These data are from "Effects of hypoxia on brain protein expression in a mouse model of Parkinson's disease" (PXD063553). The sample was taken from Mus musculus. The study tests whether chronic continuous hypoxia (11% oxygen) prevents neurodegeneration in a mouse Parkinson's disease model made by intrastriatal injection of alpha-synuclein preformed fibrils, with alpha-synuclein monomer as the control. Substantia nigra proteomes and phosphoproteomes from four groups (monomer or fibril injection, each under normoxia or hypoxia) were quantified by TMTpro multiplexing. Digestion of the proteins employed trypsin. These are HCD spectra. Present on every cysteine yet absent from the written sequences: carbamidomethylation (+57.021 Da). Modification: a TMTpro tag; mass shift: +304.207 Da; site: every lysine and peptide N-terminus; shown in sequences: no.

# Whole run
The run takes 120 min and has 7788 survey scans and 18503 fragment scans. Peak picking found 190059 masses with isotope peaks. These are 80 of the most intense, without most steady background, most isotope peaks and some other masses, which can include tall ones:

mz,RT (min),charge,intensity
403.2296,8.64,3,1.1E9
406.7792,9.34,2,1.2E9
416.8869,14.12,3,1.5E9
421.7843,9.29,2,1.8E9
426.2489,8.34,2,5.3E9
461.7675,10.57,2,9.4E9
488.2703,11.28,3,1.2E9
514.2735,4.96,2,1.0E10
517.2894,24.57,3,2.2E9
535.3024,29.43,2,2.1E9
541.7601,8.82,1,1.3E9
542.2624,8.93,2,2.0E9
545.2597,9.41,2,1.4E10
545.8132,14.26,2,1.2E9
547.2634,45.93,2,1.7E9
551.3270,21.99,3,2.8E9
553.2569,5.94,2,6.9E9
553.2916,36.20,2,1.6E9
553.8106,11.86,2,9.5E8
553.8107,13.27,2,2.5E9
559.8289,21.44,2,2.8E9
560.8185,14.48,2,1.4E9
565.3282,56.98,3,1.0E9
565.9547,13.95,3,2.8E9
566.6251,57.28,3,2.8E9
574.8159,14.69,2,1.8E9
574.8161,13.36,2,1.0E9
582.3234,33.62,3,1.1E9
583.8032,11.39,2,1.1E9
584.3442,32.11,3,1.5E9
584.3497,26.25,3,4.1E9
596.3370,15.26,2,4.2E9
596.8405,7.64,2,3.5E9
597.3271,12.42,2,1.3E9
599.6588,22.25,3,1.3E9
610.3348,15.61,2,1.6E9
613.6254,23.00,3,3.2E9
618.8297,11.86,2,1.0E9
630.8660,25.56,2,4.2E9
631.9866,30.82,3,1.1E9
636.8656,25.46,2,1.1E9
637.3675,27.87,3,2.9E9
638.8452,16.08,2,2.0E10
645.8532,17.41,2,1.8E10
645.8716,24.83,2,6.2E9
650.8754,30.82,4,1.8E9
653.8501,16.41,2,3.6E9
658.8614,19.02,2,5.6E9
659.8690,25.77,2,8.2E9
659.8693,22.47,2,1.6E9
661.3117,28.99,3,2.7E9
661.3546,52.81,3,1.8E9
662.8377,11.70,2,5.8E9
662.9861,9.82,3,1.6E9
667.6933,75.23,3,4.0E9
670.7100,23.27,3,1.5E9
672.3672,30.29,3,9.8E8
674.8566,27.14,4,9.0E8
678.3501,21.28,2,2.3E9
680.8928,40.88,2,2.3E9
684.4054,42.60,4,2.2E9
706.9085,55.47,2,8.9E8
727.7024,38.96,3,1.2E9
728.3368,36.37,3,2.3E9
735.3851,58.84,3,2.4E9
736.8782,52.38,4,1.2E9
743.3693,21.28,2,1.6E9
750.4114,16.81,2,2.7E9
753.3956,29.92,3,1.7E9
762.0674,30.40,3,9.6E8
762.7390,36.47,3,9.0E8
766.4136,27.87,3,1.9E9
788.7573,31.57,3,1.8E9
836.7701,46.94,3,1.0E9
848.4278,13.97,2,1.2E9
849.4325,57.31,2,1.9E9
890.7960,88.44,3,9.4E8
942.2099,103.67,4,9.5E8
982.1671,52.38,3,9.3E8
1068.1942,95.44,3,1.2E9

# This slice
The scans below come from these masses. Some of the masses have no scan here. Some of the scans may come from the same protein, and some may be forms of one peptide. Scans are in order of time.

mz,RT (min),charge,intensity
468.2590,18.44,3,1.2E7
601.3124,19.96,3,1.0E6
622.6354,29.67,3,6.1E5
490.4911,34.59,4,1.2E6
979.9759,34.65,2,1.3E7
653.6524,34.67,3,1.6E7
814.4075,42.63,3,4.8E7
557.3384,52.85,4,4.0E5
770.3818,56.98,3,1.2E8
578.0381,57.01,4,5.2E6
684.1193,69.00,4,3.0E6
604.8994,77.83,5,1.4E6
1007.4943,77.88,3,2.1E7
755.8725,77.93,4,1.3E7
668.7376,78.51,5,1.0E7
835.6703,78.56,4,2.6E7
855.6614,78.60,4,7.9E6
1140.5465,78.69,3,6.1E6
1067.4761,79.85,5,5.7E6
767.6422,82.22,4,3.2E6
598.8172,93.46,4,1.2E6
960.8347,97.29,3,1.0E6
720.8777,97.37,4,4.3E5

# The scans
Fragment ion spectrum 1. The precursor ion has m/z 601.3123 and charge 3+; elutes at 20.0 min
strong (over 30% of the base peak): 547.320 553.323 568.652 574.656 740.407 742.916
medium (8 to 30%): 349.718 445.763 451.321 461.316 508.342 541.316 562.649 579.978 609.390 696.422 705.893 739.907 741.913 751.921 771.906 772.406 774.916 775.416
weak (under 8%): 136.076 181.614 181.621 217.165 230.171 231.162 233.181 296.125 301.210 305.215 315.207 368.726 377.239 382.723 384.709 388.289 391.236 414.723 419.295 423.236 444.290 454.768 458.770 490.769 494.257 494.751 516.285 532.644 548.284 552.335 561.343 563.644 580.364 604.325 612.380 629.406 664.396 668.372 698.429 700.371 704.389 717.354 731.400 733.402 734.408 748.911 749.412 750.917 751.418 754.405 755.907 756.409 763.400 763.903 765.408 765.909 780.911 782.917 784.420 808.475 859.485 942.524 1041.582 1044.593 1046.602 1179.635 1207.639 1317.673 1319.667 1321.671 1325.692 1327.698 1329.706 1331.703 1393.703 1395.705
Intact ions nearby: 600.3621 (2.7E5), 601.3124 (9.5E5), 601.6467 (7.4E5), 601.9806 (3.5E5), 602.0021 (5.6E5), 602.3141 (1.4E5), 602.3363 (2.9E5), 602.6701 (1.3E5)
Peak annotations: y1 +K (451.321), y2 +G (508.342), y3 +T (609.390), y4 +S (696.422), y5 +Y (859.485), b1 +R (461.316), b1(2+) (231.162), b3 +PA (629.406), b3(2+) (315.207), y6-CH4SO (942.524), b3-NH3 (612.380), b4-H3PO4 (698.429), b4-H3PO4(2+) (349.718), b5-H3PO4(2+) (423.236), b7-H3PO4(2+) (548.284), precursor-H3PO4(3+) (568.652), precursor-CH4SO(3+) (579.978), imm(Y) (136.076), whole tag (305.215)
Best match: RPAS(ph)M(ox)YSTGK - 0.99
Protein: Tripartite motif-containing protein 2 (Trim2, Q9ESN6)

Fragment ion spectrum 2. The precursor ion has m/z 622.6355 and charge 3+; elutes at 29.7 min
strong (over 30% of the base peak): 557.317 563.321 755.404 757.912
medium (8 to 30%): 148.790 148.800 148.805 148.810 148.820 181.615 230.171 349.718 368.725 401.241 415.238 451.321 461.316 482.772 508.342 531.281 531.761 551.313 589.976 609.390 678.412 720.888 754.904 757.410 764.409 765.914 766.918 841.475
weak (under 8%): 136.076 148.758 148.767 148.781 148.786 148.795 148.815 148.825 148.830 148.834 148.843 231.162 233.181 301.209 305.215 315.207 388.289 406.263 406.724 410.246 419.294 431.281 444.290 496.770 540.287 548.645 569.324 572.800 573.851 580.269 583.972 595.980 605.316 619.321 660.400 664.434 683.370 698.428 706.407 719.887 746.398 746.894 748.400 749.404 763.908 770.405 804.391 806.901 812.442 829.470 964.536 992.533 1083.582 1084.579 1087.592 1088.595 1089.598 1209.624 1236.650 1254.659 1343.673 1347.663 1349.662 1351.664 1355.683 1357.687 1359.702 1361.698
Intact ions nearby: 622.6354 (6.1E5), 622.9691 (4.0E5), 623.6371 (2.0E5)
Relative to scan 1, this peptide measures about 63.97 Da heavier. Shared peaks include that scan's b1, b1(2+), b3(2+), y1, y2 and y3.
Peak annotations: y1 +K (451.321), y2 +G (508.342), y3 +T (609.390), b1 +R (461.316), b1(2+) (231.162), b3(2+) +PA (315.207), y4-H3PO4 (678.412), y5-H3PO4 (841.475), b4-H3PO4 (698.428), b4-H3PO4(2+) (349.718), b5-H3PO4 (829.470), b5-H3PO4(2+) (415.238), b6-H3PO4 (992.533), b6-H3PO4(2+) (496.770), b7-H3PO4(2+) (580.269), precursor-H3PO4(3+) (589.976), imm(Y) (136.076), whole tag (305.215)
Best match: RPAS(ph)MYS(ph)TGK - 0.98
Protein: Tripartite motif-containing protein 2 (Trim2, Q9ESN6)

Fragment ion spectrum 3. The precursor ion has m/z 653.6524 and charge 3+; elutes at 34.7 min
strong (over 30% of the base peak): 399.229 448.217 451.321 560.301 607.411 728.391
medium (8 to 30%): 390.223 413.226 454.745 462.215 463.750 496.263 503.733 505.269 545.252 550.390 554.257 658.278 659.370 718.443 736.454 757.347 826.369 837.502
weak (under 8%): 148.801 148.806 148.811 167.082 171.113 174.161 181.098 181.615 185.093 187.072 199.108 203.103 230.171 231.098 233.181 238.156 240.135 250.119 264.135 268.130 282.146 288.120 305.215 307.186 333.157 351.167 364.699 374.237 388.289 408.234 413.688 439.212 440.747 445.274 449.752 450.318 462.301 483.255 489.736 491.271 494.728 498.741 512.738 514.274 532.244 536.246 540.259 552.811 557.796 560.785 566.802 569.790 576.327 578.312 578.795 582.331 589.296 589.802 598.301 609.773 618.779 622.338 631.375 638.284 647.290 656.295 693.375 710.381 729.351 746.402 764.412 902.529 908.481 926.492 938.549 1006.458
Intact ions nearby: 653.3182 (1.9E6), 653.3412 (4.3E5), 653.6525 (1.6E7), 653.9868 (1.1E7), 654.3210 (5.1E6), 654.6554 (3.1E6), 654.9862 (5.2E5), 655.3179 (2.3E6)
Peak annotations: y1 +K (451.321), y2 +V (550.390), y3 +G (607.411), y4 +E (736.454), y5 +T (837.502), y6 +T (938.549), b3 +S(ph)AD (658.278), b4 +V (757.347), y4-H2O (718.443), y8-H3PO4(2+) (552.811), b2-H3PO4 (445.274), b3-H3PO4 (560.301), b4-H3PO4 (659.370), b5-H3PO4 (826.369), a4 (729.351), internal-PT-CO (171.113), internal-PT-H2O (181.098), internal-TT-H2O (185.093), internal-AD (187.072), internal-PT (199.108), internal-TT (203.103), internal-TE (231.098), internal-TEG (288.120), whole tag (305.215)
Best match: S(ph)ADVS(ph)PTTEGVK - 0.99
Protein: Tripartite motif-containing protein 2 (Trim2, Q9ESN6)

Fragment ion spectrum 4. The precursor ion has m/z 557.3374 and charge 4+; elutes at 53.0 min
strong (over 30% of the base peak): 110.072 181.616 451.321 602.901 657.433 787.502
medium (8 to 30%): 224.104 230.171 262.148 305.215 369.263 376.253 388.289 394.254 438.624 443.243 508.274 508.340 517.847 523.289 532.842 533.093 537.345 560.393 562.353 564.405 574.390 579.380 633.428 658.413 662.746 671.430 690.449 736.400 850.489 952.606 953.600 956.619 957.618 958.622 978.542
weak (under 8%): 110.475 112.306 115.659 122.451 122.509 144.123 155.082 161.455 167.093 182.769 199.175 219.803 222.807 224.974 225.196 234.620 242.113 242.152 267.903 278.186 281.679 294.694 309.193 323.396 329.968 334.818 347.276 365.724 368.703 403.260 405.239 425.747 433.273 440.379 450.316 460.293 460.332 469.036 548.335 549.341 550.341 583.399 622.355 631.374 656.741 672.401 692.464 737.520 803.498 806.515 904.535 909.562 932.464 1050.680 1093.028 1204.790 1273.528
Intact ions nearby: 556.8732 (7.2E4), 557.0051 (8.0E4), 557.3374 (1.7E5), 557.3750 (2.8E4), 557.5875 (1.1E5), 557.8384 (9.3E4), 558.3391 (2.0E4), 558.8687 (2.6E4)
Peak annotations: y1 +K (451.321), y2 +L (564.405), y5(2+) +PGS(ph) (443.243), b1 +K (737.520), b1(2+) (369.263), b4(2+) +PIS (517.847), b5(2+) +L (574.390), b6 +G (1204.790), b6(2+) (602.901), b7(2+) +H (671.430), y3-H3PO4 (633.428), y4-H3PO4 (690.449), y5-H3PO4 (787.502), y5-H3PO4(2+) (394.254), y11-H2O(2+) (736.400), precursor-H3PO4(4+) (532.842), imm(H) (110.072), whole tag (305.215), precursor-H3PO4(4+) 13C (533.093)
Best match: KPISLGHPGS(ph)LK - 0.99
Protein: Neuron navigator 1 (Nav1, Q8CH77)

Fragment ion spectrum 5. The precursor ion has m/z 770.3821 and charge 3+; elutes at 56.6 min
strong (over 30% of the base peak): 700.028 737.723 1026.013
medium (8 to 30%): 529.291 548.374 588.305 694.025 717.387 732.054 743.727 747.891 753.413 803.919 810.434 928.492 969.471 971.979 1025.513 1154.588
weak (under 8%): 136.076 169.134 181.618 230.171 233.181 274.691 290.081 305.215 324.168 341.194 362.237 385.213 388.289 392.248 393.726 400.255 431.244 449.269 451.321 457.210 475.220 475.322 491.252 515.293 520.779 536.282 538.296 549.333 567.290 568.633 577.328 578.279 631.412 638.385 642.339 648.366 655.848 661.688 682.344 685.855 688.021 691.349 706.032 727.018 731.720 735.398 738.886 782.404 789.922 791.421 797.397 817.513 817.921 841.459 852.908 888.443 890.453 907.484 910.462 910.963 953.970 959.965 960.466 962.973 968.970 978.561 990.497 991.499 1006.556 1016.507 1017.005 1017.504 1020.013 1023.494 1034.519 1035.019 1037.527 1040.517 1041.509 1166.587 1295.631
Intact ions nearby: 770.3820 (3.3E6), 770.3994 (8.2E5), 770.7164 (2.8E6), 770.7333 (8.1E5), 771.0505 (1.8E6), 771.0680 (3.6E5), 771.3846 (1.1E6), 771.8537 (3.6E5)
Peak annotations: y4 (491.252), y5 +P (588.305), y7 +PR (841.459), y8 +S (928.492), y10 +PE (1154.588), y11(2+) +R (655.848), y13(2+) +PS (747.891), b1 +S (392.248), b2 +G (449.269), b3 +Q (577.328), b4 +A (648.366), b8(2+) (578.279), y9-NH3 (1040.517), y13-H2O(2+) (738.886), y14-H3PO4(2+) (782.404), y15-H3PO4(2+) (817.921), b5-H3PO4 (717.387), b8-H3PO4(2+) (529.291), b10-H3PO4(2+) (642.339), b11-H3PO4(2+) (685.855), b13-NH3(2+) (852.908), b16-NH3(2+) (1023.494), a3 (549.333), precursor-H3PO4(3+) (737.723), internal-PSR (341.194), internal-PPFD (457.210), internal-PSRPE (567.290), whole tag (305.215)
Best match: SGQAS(ph)PSRPESPRPPFDL - 0.65; SGQASPS(ph)RPESPRPPFDL - 0.30
Protein: Isoform 4 of Dynamin-1 (Dnm1, P39053-4) (or a close relative)

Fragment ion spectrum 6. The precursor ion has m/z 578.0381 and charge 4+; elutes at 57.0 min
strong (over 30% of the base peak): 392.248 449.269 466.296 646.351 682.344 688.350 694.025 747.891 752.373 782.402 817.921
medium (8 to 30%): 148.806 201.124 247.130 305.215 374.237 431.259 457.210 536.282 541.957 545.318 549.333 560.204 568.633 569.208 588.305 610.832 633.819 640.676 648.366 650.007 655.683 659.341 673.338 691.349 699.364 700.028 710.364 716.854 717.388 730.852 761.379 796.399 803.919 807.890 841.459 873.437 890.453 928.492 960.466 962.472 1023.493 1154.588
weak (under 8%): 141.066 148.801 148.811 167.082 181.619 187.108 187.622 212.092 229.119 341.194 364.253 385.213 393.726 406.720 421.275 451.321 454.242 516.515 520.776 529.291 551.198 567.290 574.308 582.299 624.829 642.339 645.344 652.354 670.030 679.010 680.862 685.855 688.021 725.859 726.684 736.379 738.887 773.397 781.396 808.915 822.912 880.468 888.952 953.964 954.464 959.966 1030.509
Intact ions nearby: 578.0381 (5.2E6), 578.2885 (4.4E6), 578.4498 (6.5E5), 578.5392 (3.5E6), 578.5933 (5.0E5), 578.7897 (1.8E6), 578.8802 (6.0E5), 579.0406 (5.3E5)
Peak annotations: y2 +DL (247.130), y5 +PPF (588.305), y7 +PR (841.459), y8 +S (928.492), y10 +PE (1154.588), y12(2+) +SR (699.364), y13(2+) +P (747.891), b1 +S (392.248), b2 +G (449.269), b4 +QA (648.366), b17(3+) (726.684), y2-H2O (229.119), y13-H2O(2+) (738.887), y14-H3PO4(2+) (782.402), y15-H3PO4(2+) (817.921), b2-H2O (431.259), b5-H3PO4 (717.388), b8-H3PO4(2+) (529.291), b10-H3PO4(2+) (642.339), b11-H3PO4(2+) (685.855), b16-NH3(2+) (1023.493), a1 (364.253), a2 (421.275), a3 (549.333), internal-PSR (341.194), internal-PPFD (457.210), internal-PSRPE (567.290), internal-PRPPFD (710.364), whole tag (305.215)
Best match: SGQAS(ph)PSRPESPRPPFDL - 0.99
Protein: Isoform 4 of Dynamin-1 (Dnm1, P39053-4) (or a close relative)

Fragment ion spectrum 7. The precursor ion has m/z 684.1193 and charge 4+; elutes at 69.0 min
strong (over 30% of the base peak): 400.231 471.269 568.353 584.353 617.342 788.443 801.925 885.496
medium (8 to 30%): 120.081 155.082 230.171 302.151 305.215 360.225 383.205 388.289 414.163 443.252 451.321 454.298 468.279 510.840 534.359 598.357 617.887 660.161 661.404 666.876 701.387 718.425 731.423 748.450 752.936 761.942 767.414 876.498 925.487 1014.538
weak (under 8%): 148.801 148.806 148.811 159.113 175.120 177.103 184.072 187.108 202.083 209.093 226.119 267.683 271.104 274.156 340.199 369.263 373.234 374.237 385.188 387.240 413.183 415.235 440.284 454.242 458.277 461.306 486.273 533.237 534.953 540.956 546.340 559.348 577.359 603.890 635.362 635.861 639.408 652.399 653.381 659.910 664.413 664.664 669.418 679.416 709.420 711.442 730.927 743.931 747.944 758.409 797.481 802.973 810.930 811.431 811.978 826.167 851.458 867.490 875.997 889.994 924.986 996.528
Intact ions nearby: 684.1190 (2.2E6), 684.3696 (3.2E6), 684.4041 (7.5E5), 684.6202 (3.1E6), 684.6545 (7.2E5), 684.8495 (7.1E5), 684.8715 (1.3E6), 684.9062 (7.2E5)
Peak annotations: y1 +R (175.120), y4 +PGA (400.231), y5 +A (471.269), y6 +L (584.353), y7 +F (731.423), y8 +G (788.443), y9 +P (885.496), y9(2+) (443.252), y10 +E (1014.538), b1(2+) +K (369.263), b5(2+) (617.342), b6(2+) +V (666.876), b8(2+) +SN (767.414), b9(2+) +S (810.930), b11(2+) +VE (924.986), y4-NH3 (383.205), y5-NH3 (454.242), y10-H2O (996.528), b3-H3PO4(2+) (454.298), b4-H3PO4(2+) (510.840), b5-H3PO4(2+) (568.353), b6-H3PO4(2+) (617.887), b7-H3PO4(2+) (661.404), b7-H2O(2+) (701.387), b8-H3PO4(2+) (718.425), b8-H2O(2+) (758.409), b9-H3PO4(2+) (761.942), b9-H2O(2+) (801.925), b10-H2O(2+) (851.458), b11-H3PO4(2+) (875.997), internal-PG (155.082), internal-VS-CO (159.113), internal-SN-H2O (184.072), internal-VS (187.108), internal-SN (202.083), internal-APG (226.119), internal-PGF (302.151), internal-PGFL (415.235), internal-PGFLA (486.273), imm(F) (120.081), whole tag (305.215), b9(2+) 13C (811.431), b11-H3PO4(2+) 13C (876.498), b11(2+) 13C (925.487)
Best match: KTS(ph)LDVSNSVEPGFLAPGAR - 0.75; KT(ph)SLDVSNSVEPGFLAPGAR - 0.25
Protein: Neuron navigator 1 (Nav1, Q8CH77)

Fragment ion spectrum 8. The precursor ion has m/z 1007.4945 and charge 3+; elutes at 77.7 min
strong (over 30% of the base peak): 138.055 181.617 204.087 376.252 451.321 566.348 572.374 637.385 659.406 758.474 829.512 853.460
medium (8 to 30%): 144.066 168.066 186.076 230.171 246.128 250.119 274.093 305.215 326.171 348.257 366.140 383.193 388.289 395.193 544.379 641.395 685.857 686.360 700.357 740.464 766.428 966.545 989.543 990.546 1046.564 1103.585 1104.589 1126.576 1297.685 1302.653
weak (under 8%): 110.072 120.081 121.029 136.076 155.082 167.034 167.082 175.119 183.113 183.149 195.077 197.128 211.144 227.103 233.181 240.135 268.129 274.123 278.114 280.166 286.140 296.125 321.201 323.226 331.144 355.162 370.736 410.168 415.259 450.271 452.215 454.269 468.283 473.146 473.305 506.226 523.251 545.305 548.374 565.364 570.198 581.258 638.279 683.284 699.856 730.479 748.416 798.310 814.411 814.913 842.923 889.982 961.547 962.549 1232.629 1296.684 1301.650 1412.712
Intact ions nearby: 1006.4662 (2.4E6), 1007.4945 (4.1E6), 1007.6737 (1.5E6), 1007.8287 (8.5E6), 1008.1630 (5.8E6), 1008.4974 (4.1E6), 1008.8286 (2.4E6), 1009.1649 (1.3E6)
Peak annotations: y1 +K (451.321), y2 +D (566.348), y3 +A (637.385), y4 +E (766.428), y5 +S (853.460), y6 +L (966.545), y7 +C (1126.576), y9 +GI (1296.684), b1 +A (376.252), b2 +P (473.305), b3 +V (572.374), b4 +S (659.406), b5 +V (758.474), b6 +A (829.512), b7 +C (989.543), b8 +G (1046.564), b9 +G (1103.585), b10 +E (1232.629), y4-H2O (748.416), b4-H2O (641.395), b5-H2O (740.464), b11-H3PO4 (1301.650), a1 (348.257), a3 (544.379), a5 (730.479), a7 (961.547), internal-PL-CO (183.149), internal-PV (197.128), internal-PL (211.144), internal-IC-CO (246.128), internal-IC (274.123), internal-LDG (286.140), internal-PLD (326.171), internal-VAC (331.144), internal-PLDG (383.193), internal-PVSVA (454.269), whole tag (305.215), a7 13C (962.549), b7 13C (990.546), b9 13C (1104.589), y9 13C (1297.685), b11-H3PO4 13C (1302.653)
Best match: APVSVACGGES(ph)PLDGICLSEADK - 0.99
Protein: Transforming acidic coiled-coil-containing protein 1 (Tacc1, Q6Y685)

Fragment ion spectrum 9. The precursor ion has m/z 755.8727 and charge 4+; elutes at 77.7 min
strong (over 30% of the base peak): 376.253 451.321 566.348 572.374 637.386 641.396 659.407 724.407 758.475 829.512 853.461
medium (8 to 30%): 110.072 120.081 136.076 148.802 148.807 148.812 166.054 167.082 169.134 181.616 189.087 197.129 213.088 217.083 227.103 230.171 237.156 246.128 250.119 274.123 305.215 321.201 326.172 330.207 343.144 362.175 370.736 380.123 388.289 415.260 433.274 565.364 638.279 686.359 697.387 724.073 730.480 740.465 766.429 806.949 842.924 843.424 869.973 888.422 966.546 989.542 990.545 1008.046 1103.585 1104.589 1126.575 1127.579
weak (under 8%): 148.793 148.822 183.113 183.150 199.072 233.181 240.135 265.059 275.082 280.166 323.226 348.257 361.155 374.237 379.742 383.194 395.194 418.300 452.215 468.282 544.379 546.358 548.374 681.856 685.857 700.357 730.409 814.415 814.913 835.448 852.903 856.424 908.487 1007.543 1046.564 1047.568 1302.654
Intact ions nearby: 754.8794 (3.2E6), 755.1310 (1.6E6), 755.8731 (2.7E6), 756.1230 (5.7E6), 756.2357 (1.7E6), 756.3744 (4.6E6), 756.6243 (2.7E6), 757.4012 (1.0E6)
The same neutral mass as scan 8, in a different charge state and at about the same time. Recurring here: scan 8's b9, y1, y2, y3, y4, y5, y6 and y7.
Peak annotations: y1 +K (451.321), y2 +D (566.348), y3 +A (637.386), y4 +E (766.429), y5 +S (853.461), y6 +L (966.546), y7 +C (1126.575), b1 +A (376.253), b3 +PV (572.374), b4 +S (659.407), b5 +V (758.475), b6 +A (829.512), b7 +C (989.542), b8 +G (1046.564), b9 +G (1103.585), y5-H2O (835.448), b4-H2O (641.396), b5-H2O (740.465), a1 (348.257), a3 (544.379), a5 (730.480), internal-PV-CO (169.134), internal-SE-CO (189.087), internal-PV (197.129), internal-SE-H2O (199.072), internal-SE (217.083), internal-IC-CO (246.128), internal-S(ph)P (265.059), internal-IC (274.123), internal-CGG (275.082), internal-PLD (326.172), internal-CLS-H2O (343.144), internal-CLS (361.155), internal-PLDG (383.194), whole tag (305.215), b8 13C (1047.568), b9 13C (1104.589), y7 13C (1127.579)
Best match: APVSVACGGES(ph)PLDGICLSEADK - 0.99
Protein: Transforming acidic coiled-coil-containing protein 1 (Tacc1, Q6Y685)

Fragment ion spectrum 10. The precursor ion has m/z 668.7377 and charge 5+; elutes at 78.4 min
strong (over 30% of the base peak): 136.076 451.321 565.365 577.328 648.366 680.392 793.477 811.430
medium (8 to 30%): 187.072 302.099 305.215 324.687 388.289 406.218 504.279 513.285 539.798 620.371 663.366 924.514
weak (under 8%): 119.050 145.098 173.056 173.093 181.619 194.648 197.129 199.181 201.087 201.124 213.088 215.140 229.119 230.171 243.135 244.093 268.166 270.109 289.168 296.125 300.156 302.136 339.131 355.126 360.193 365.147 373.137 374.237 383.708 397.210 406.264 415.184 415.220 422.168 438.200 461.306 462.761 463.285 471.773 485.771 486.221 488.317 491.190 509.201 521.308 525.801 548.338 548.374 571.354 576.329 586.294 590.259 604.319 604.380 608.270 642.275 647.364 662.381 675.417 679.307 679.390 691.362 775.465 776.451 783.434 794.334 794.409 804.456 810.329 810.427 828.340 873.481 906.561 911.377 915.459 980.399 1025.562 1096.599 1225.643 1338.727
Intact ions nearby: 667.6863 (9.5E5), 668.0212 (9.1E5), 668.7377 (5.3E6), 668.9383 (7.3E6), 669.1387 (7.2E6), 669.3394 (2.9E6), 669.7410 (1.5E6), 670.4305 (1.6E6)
Peak annotations: y1 +K (451.321), y2 +N (565.365), y3 +D (680.392), y4 +L (793.477), y5 +I (906.561), b1 +T (406.264), b2 +G (463.285), b3 +N (577.328), b4 +A (648.366), b5 +Y (811.430), b6 +L (924.514), b7 +T (1025.562), b8 +A (1096.599), b9 +E (1225.643), b10 +L (1338.727), y2-NH3 (548.338), y3-H2O (662.381), y3-NH3 (663.366), y4-H2O (775.465), y4-NH3 (776.451), b5-NH3 (794.409), a4 (620.371), a5 (783.434), internal-TA-CO (145.098), internal-DG (173.056), internal-TA (173.093), internal-AD (187.072), internal-LT-H2O (197.129), internal-AE (201.087), internal-LS (201.124), internal-PD (213.088), internal-LT (215.140), internal-LD (229.119), internal-EL (243.135), internal-ADG (244.093), internal-PDG (270.109), internal-GEI (300.156), internal-DGE (302.099), internal-TAE (302.136), internal-ADGE (373.137), internal-DGEI (415.184), internal-LTAE (415.220), imm(Y) (136.076), whole tag (305.215)
Best match: TGNAYLTAELST(ph)PDGSVADGEILDNK - 0.50; TGNAYLTAELS(ph)TPDGSVADGEILDNK - 0.25; TGNAYLTAELSTPDGS(ph)VADGEILDNK - 0.25
Protein: Tripartite motif-containing protein 2 (Trim2, Q9ESN6)

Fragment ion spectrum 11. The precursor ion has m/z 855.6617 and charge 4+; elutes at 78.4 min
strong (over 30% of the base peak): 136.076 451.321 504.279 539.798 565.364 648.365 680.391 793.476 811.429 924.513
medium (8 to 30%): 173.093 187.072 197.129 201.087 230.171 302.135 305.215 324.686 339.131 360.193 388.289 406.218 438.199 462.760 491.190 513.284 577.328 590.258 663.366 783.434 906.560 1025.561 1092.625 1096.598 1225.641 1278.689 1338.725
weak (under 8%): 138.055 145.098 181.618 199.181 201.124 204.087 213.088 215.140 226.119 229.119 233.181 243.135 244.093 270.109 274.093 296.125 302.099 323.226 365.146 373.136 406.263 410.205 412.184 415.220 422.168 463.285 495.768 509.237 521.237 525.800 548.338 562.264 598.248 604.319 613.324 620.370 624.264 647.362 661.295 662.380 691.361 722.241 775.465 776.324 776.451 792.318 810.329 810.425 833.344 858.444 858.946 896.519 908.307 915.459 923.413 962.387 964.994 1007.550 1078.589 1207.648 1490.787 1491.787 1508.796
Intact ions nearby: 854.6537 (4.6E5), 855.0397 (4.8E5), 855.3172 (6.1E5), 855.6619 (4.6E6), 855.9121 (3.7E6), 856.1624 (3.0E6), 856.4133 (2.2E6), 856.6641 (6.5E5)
Peak annotations: y1 +K (451.321), y2 +N (565.364), y3 +D (680.391), y4 +L (793.476), y5 +I (906.560), y7 +GE (1092.625), y8 +D (1207.648), y9 +A (1278.689), b1 +T (406.263), b2 +G (463.285), b3 +N (577.328), b4 +A (648.365), b5 +Y (811.429), b6 +L (924.513), b7 +T (1025.561), b8 +A (1096.598), b9 +E (1225.641), b10 +L (1338.725), y2-NH3 (548.338), y3-H2O (662.380), y3-NH3 (663.366), y4-H2O (775.465), y4-NH3 (776.451), y14-H3PO4(2+) (858.444), b7-H2O (1007.550), b8-H2O (1078.589), b12-H3PO4 (1508.796), a4 (620.370), a5 (783.434), a6 (896.519), internal-TA-CO (145.098), internal-TA (173.093), internal-AD (187.072), internal-LT-H2O (197.129), internal-AE (201.087), internal-LS (201.124), internal-PD (213.088), internal-LT (215.140), internal-LD (229.119), internal-EL (243.135), internal-ADG (244.093), internal-PDG (270.109), internal-DGE (302.099), internal-TAE (302.135), internal-ADGE (373.136), internal-LTAE (415.220), imm(Y) (136.076), whole tag (305.215), y14-H3PO4(2+) 13C (858.946)
Best match: TGNAYLTAELST(ph)PDGS(ph)VADGEILDNK - 0.60; TGNAYLTAELS(ph)TPDGS(ph)VADGEILDNK - 0.35
Protein: Tripartite motif-containing protein 2 (Trim2, Q9ESN6)

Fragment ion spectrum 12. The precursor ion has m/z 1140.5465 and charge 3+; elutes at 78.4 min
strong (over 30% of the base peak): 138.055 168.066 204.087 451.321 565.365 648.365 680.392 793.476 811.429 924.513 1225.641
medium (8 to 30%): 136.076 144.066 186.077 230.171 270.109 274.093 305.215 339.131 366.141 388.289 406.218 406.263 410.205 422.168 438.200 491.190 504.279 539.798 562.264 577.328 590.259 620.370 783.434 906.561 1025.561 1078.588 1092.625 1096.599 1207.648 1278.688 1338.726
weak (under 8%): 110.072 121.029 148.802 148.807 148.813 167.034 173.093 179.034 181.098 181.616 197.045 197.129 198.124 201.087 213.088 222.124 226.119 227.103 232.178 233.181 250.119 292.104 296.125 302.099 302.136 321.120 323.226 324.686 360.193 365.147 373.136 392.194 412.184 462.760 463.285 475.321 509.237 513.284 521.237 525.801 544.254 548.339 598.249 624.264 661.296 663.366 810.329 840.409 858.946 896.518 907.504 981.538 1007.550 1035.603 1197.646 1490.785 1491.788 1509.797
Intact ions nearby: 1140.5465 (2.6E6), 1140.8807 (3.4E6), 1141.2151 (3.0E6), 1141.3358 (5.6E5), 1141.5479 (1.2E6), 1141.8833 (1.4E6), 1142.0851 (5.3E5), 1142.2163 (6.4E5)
Peak annotations: y1 +K (451.321), y2 +N (565.365), y3 +D (680.392), y4 +L (793.476), y5 +I (906.561), y6 +E (1035.603), y7 +G (1092.625), y8 +D (1207.648), y9 +A (1278.688), b1 +T (406.263), b2 +G (463.285), b3 +N (577.328), b4 +A (648.365), b5 +Y (811.429), b6 +L (924.513), b7 +T (1025.561), b8 +A (1096.599), b9 +E (1225.641), b10 +L (1338.726), y2-NH3 (548.339), y3-NH3 (663.366), b7-H2O (1007.550), b8-H2O (1078.588), a4 (620.370), a5 (783.434), a6 (896.518), a9 (1197.646), internal-TA (173.093), internal-AE (201.087), internal-PD (213.088), internal-PDG (270.109), internal-DGE (302.099), internal-TAE (302.136), internal-ADGE (373.136), imm(Y) (136.076), whole tag (305.215)
Best match: TGNAYLTAELS(ph)T(ph)PDGSVADGEILDNK - 0.45; TGNAYLTAELST(ph)PDGS(ph)VADGEILDNK - 0.35; TGNAYLTAELS(ph)TPDGS(ph)VADGEILDNK - 0.15
Protein: Tripartite motif-containing protein 2 (Trim2, Q9ESN6)

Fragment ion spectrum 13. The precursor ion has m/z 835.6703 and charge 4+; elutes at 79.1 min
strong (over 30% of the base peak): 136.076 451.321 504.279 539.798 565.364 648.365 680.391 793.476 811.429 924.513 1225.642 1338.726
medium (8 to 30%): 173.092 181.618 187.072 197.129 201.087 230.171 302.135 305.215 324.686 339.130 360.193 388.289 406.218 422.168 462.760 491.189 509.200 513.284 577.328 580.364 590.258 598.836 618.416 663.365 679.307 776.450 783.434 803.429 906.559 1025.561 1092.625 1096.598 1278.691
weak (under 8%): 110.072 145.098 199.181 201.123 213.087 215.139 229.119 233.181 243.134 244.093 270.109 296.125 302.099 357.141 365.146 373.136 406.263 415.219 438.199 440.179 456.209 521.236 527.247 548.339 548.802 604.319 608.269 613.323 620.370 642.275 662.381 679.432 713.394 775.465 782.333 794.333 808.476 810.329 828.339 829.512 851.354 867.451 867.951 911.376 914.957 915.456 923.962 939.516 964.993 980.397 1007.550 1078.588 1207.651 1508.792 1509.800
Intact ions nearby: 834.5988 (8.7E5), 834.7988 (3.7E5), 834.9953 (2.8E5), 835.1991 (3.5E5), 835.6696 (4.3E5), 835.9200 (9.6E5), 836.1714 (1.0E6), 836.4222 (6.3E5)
Peak annotations: y1 +K (451.321), y2 +N (565.364), y3 +D (680.391), y4 +L (793.476), y5 +I (906.559), y7 +GE (1092.625), y8 +D (1207.651), y9 +A (1278.691), y14(2+) (867.451), b1 +T (406.263), b3 +GN (577.328), b4 +A (648.365), b5 +Y (811.429), b6 +L (924.513), b7 +T (1025.561), b8 +A (1096.598), b9 +E (1225.642), b10 +L (1338.726), y2-NH3 (548.339), y3-H2O (662.381), y3-NH3 (663.365), y4-H2O (775.465), y4-NH3 (776.450), b7-H2O (1007.550), b8-H2O (1078.588), b12-H3PO4 (1508.792), a4 (620.370), a5 (783.434), internal-TA-CO (145.098), internal-TA (173.092), internal-AD (187.072), internal-LT-H2O (197.129), internal-AE (201.087), internal-LS (201.123), internal-PD (213.087), internal-LT (215.139), internal-LD (229.119), internal-EL (243.134), internal-ADG (244.093), internal-PDG (270.109), internal-DGE (302.099), internal-TAE (302.135), internal-PDGS (357.141), internal-ADGE (373.136), internal-LTAE (415.219), internal-PDGSV (456.209), internal-PDGSVA (527.247), imm(Y) (136.076), whole tag (305.215), y14(2+) 13C (867.951), b12-H3PO4 13C (1509.800)
Best match: TGNAYLTAELST(ph)PDGSVADGEILDNK - 0.70; TGNAYLTAELS(ph)TPDGSVADGEILDNK - 0.25
Protein: Tripartite motif-containing protein 2 (Trim2, Q9ESN6)

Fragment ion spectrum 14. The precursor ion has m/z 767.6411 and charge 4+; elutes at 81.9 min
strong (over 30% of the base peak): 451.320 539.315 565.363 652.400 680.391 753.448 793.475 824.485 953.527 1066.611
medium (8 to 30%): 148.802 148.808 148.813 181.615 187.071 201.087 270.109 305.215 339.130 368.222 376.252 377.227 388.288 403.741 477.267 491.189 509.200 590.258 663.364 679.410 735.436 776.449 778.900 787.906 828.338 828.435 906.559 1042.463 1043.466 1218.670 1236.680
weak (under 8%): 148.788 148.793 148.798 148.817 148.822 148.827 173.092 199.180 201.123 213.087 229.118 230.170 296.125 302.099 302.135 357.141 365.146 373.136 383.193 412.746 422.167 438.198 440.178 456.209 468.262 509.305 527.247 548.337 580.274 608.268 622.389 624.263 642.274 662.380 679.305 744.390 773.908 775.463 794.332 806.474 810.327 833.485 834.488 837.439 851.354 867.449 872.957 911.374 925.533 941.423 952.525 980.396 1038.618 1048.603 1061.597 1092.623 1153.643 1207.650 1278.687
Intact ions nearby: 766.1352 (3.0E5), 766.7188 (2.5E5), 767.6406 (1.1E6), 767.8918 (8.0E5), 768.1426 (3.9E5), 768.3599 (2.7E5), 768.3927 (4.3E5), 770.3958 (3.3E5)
Peak annotations: y1 +K (451.320), y2 +N (565.363), y3 +D (680.391), y4 +L (793.475), y5 +I (906.559), y7 +GE (1092.623), y8 +D (1207.650), y9 +A (1278.687), y14(2+) (867.449), b1 +A (376.252), b2 +Y (539.315), b3 +L (652.400), b4 +T (753.448), b5 +A (824.485), b6 +E (953.527), b7 +L (1066.611), b8 +S (1153.643), y2-NH3 (548.337), y3-H2O (662.380), y3-NH3 (663.364), y4-H2O (775.463), y4-NH3 (776.449), b4-H2O (735.436), b5-H2O (806.474), b7-H2O (1048.603), b9-H3PO4 (1236.680), a6 (925.533), a7 (1038.618), internal-TA (173.092), internal-AD (187.071), internal-AE (201.087), internal-LS (201.123), internal-PD (213.087), internal-LD (229.118), internal-PDG (270.109), internal-DGE (302.099), internal-TAE (302.135), internal-PDGS (357.141), internal-ADGE (373.136), internal-PDGSV (456.209), internal-PDGSVA (527.247), whole tag (305.215)
Best match: AYLTAELST(ph)PDGSVADGEILDNK - 0.85; AYLTAELSTPDGS(ph)VADGEILDNK - 0.10
Protein: Tripartite motif-containing protein 2 (Trim2, Q9ESN6)

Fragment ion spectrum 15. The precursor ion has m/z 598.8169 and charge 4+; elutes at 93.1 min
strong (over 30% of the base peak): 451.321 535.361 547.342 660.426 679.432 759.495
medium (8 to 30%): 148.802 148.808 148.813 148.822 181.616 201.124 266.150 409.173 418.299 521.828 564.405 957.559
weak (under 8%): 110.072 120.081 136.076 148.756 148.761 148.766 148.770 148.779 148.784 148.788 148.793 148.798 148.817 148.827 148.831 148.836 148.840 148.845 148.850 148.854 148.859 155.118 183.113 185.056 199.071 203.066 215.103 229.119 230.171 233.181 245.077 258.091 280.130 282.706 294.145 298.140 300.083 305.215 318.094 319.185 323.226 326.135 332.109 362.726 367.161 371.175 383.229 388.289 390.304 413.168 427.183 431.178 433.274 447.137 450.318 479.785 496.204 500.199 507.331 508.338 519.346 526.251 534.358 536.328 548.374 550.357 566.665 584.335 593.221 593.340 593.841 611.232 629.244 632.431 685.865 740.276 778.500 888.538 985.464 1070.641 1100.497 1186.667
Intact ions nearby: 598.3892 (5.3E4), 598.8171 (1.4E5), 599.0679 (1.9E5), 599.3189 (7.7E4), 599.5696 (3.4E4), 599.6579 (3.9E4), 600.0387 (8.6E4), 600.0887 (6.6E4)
Peak annotations: y1 +K (451.321), y2 +L (564.405), y2(2+) (282.706), y3 +D (679.432), y4 +V (778.500), b1 +L (418.299), b2 +E (547.342), b3 +L (660.426), b4 +V (759.495), b5 +E (888.538), b6-H3PO4 (957.559), b7-H3PO4 (1070.641), a1 (390.304), a2 (519.346), a3 (632.431), internal-DS-H2O (185.056), internal-VE-CO (201.124), internal-DS (203.066), internal-VD (215.103), internal-VE (229.119), internal-DE (245.077), internal-DSD-H2O (300.083), internal-DSD (318.094), internal-SDE (332.109), internal-LDSD (431.178), internal-DSDE (447.137), whole tag (305.215)
Best match: LELVES(ph)LDSDEVDLK - 0.90; LELVESLDS(ph)DEVDLK - 0.05
Protein: Neuron navigator 1 (Nav1, Q8CH77)

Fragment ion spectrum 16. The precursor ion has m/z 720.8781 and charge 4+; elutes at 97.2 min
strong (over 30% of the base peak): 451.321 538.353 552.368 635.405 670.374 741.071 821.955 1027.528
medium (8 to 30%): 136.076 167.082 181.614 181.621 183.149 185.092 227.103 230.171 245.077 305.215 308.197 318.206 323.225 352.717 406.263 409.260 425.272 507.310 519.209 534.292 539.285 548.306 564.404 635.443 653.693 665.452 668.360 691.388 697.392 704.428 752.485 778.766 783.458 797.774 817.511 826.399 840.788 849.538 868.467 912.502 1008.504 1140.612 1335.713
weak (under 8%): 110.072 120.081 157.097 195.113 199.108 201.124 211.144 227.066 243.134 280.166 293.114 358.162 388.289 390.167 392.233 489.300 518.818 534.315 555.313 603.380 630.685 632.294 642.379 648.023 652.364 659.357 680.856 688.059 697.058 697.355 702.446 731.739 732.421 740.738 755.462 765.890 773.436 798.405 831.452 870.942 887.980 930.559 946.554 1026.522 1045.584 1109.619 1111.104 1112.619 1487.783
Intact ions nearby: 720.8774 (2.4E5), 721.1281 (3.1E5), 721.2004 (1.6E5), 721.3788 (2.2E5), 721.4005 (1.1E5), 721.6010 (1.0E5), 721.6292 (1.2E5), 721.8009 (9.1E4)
Peak annotations: y1 +K (451.321), y2 +S (538.353), y3 +P (635.405), y3(2+) (318.206), y12(2+) (870.942), b1 +T (406.263), b2 +T (507.310), b3 +Y (670.374), b4 +L (783.458), b5 +E (912.502), b6 +D (1027.528), b7 +L (1140.612), y4-H3PO4 (704.428), y4-H3PO4(2+) (352.717), y5-H3PO4 (817.511), y5-H3PO4(2+) (409.260), y6-H3PO4 (946.554), y6-H2O (1026.522), y7-H3PO4 (1109.619), y7-H3PO4(2+) (555.313), y9-H3PO4 (1335.713), y9-H3PO4(2+) (668.360), y11-H3PO4(2+) (773.436), y12-H3PO4(2+) (821.955), b2-H2O (489.300), b3-H2O (652.364), a3 (642.379), a4 (755.462), a7 (1112.619), internal-PS-CO (157.097), internal-PS-H2O (167.082), internal-LP-CO (183.149), internal-PS (185.092), internal-PP (195.113), internal-PE-CO (199.108), internal-LP (211.144), internal-ED-H2O (227.066), internal-PE (227.103), internal-LE (243.134), internal-ED (245.077), internal-EY (293.114), internal-LPP (308.197), internal-LED (358.162), internal-PEY (390.167), internal-PEYE (519.209), internal-PPLPE (534.292), internal-PEYEL (632.294), internal-PPLPEY (697.355), imm(Y) (136.076), whole tag (305.215)
Best match: TTYLEDLPPLPEYELS(ph)PSK - 0.99
Protein: G-rich sequence factor 1 (Grsf1, Q8C5Q4)

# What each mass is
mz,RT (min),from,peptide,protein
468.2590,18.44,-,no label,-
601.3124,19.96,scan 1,RPAS(ph)M(ox)YSTGK,Trim2
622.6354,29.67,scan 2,RPAS(ph)MYS(ph)TGK,Trim2
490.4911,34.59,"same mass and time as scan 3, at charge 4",S(ph)ADVS(ph)PTTEGVK,Trim2
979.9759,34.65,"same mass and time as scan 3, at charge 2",S(ph)ADVS(ph)PTTEGVK,Trim2
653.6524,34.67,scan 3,S(ph)ADVS(ph)PTTEGVK,Trim2
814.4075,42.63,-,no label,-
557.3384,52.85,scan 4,KPISLGHPGS(ph)LK,Nav1
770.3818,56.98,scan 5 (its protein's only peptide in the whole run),SGQAS(ph)PSRPESPRPPFDL (site uncertain),Dnm1 (or a close relative) (rests on one peptide)
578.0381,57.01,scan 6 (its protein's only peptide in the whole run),SGQAS(ph)PSRPESPRPPFDL,Dnm1 (or a close relative) (rests on one peptide)
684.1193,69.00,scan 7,KTS(ph)LDVSNSVEPGFLAPGAR (site uncertain),Nav1
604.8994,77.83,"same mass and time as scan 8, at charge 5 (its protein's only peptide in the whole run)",APVSVACGGES(ph)PLDGICLSEADK,Tacc1 (rests on one peptide)
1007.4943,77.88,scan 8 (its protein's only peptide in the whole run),APVSVACGGES(ph)PLDGICLSEADK,Tacc1 (rests on one peptide)
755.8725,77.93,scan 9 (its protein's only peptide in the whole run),APVSVACGGES(ph)PLDGICLSEADK,Tacc1 (rests on one peptide)
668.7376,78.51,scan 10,TGNAYLTAELST(ph)PDGSVADGEILDNK (site uncertain),Trim2
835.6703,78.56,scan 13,TGNAYLTAELST(ph)PDGSVADGEILDNK (site uncertain),Trim2
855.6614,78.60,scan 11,TGNAYLTAELST(ph)PDGS(ph)VADGEILDNK (site uncertain),Trim2
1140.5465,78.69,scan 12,TGNAYLTAELS(ph)T(ph)PDGSVADGEILDNK (site uncertain),Trim2
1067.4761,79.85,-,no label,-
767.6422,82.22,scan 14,AYLTAELST(ph)PDGSVADGEILDNK (site uncertain),Trim2
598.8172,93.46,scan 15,LELVES(ph)LDSDEVDLK (site uncertain),Nav1
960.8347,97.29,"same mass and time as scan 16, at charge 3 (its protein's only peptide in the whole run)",TTYLEDLPPLPEYELS(ph)PSK,Grsf1 (rests on one peptide)
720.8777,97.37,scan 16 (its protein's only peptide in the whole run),TTYLEDLPPLPEYELS(ph)PSK,Grsf1 (rests on one peptide)

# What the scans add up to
- Scans 1, 2, 3, 10, 11, 12, 13 and 14: 4 peptides of Tripartite motif-containing protein 2 (Trim2, Q9ESN6). These scans cover residues 360-385, 424-435 and 453-462 of its 744 residues.
- Scans 4, 7 and 15: 3 peptides of Neuron navigator 1 (Nav1, Q8CH77). These scans cover residues 375-389, 522-533 and 649-668 of its 1875 residues.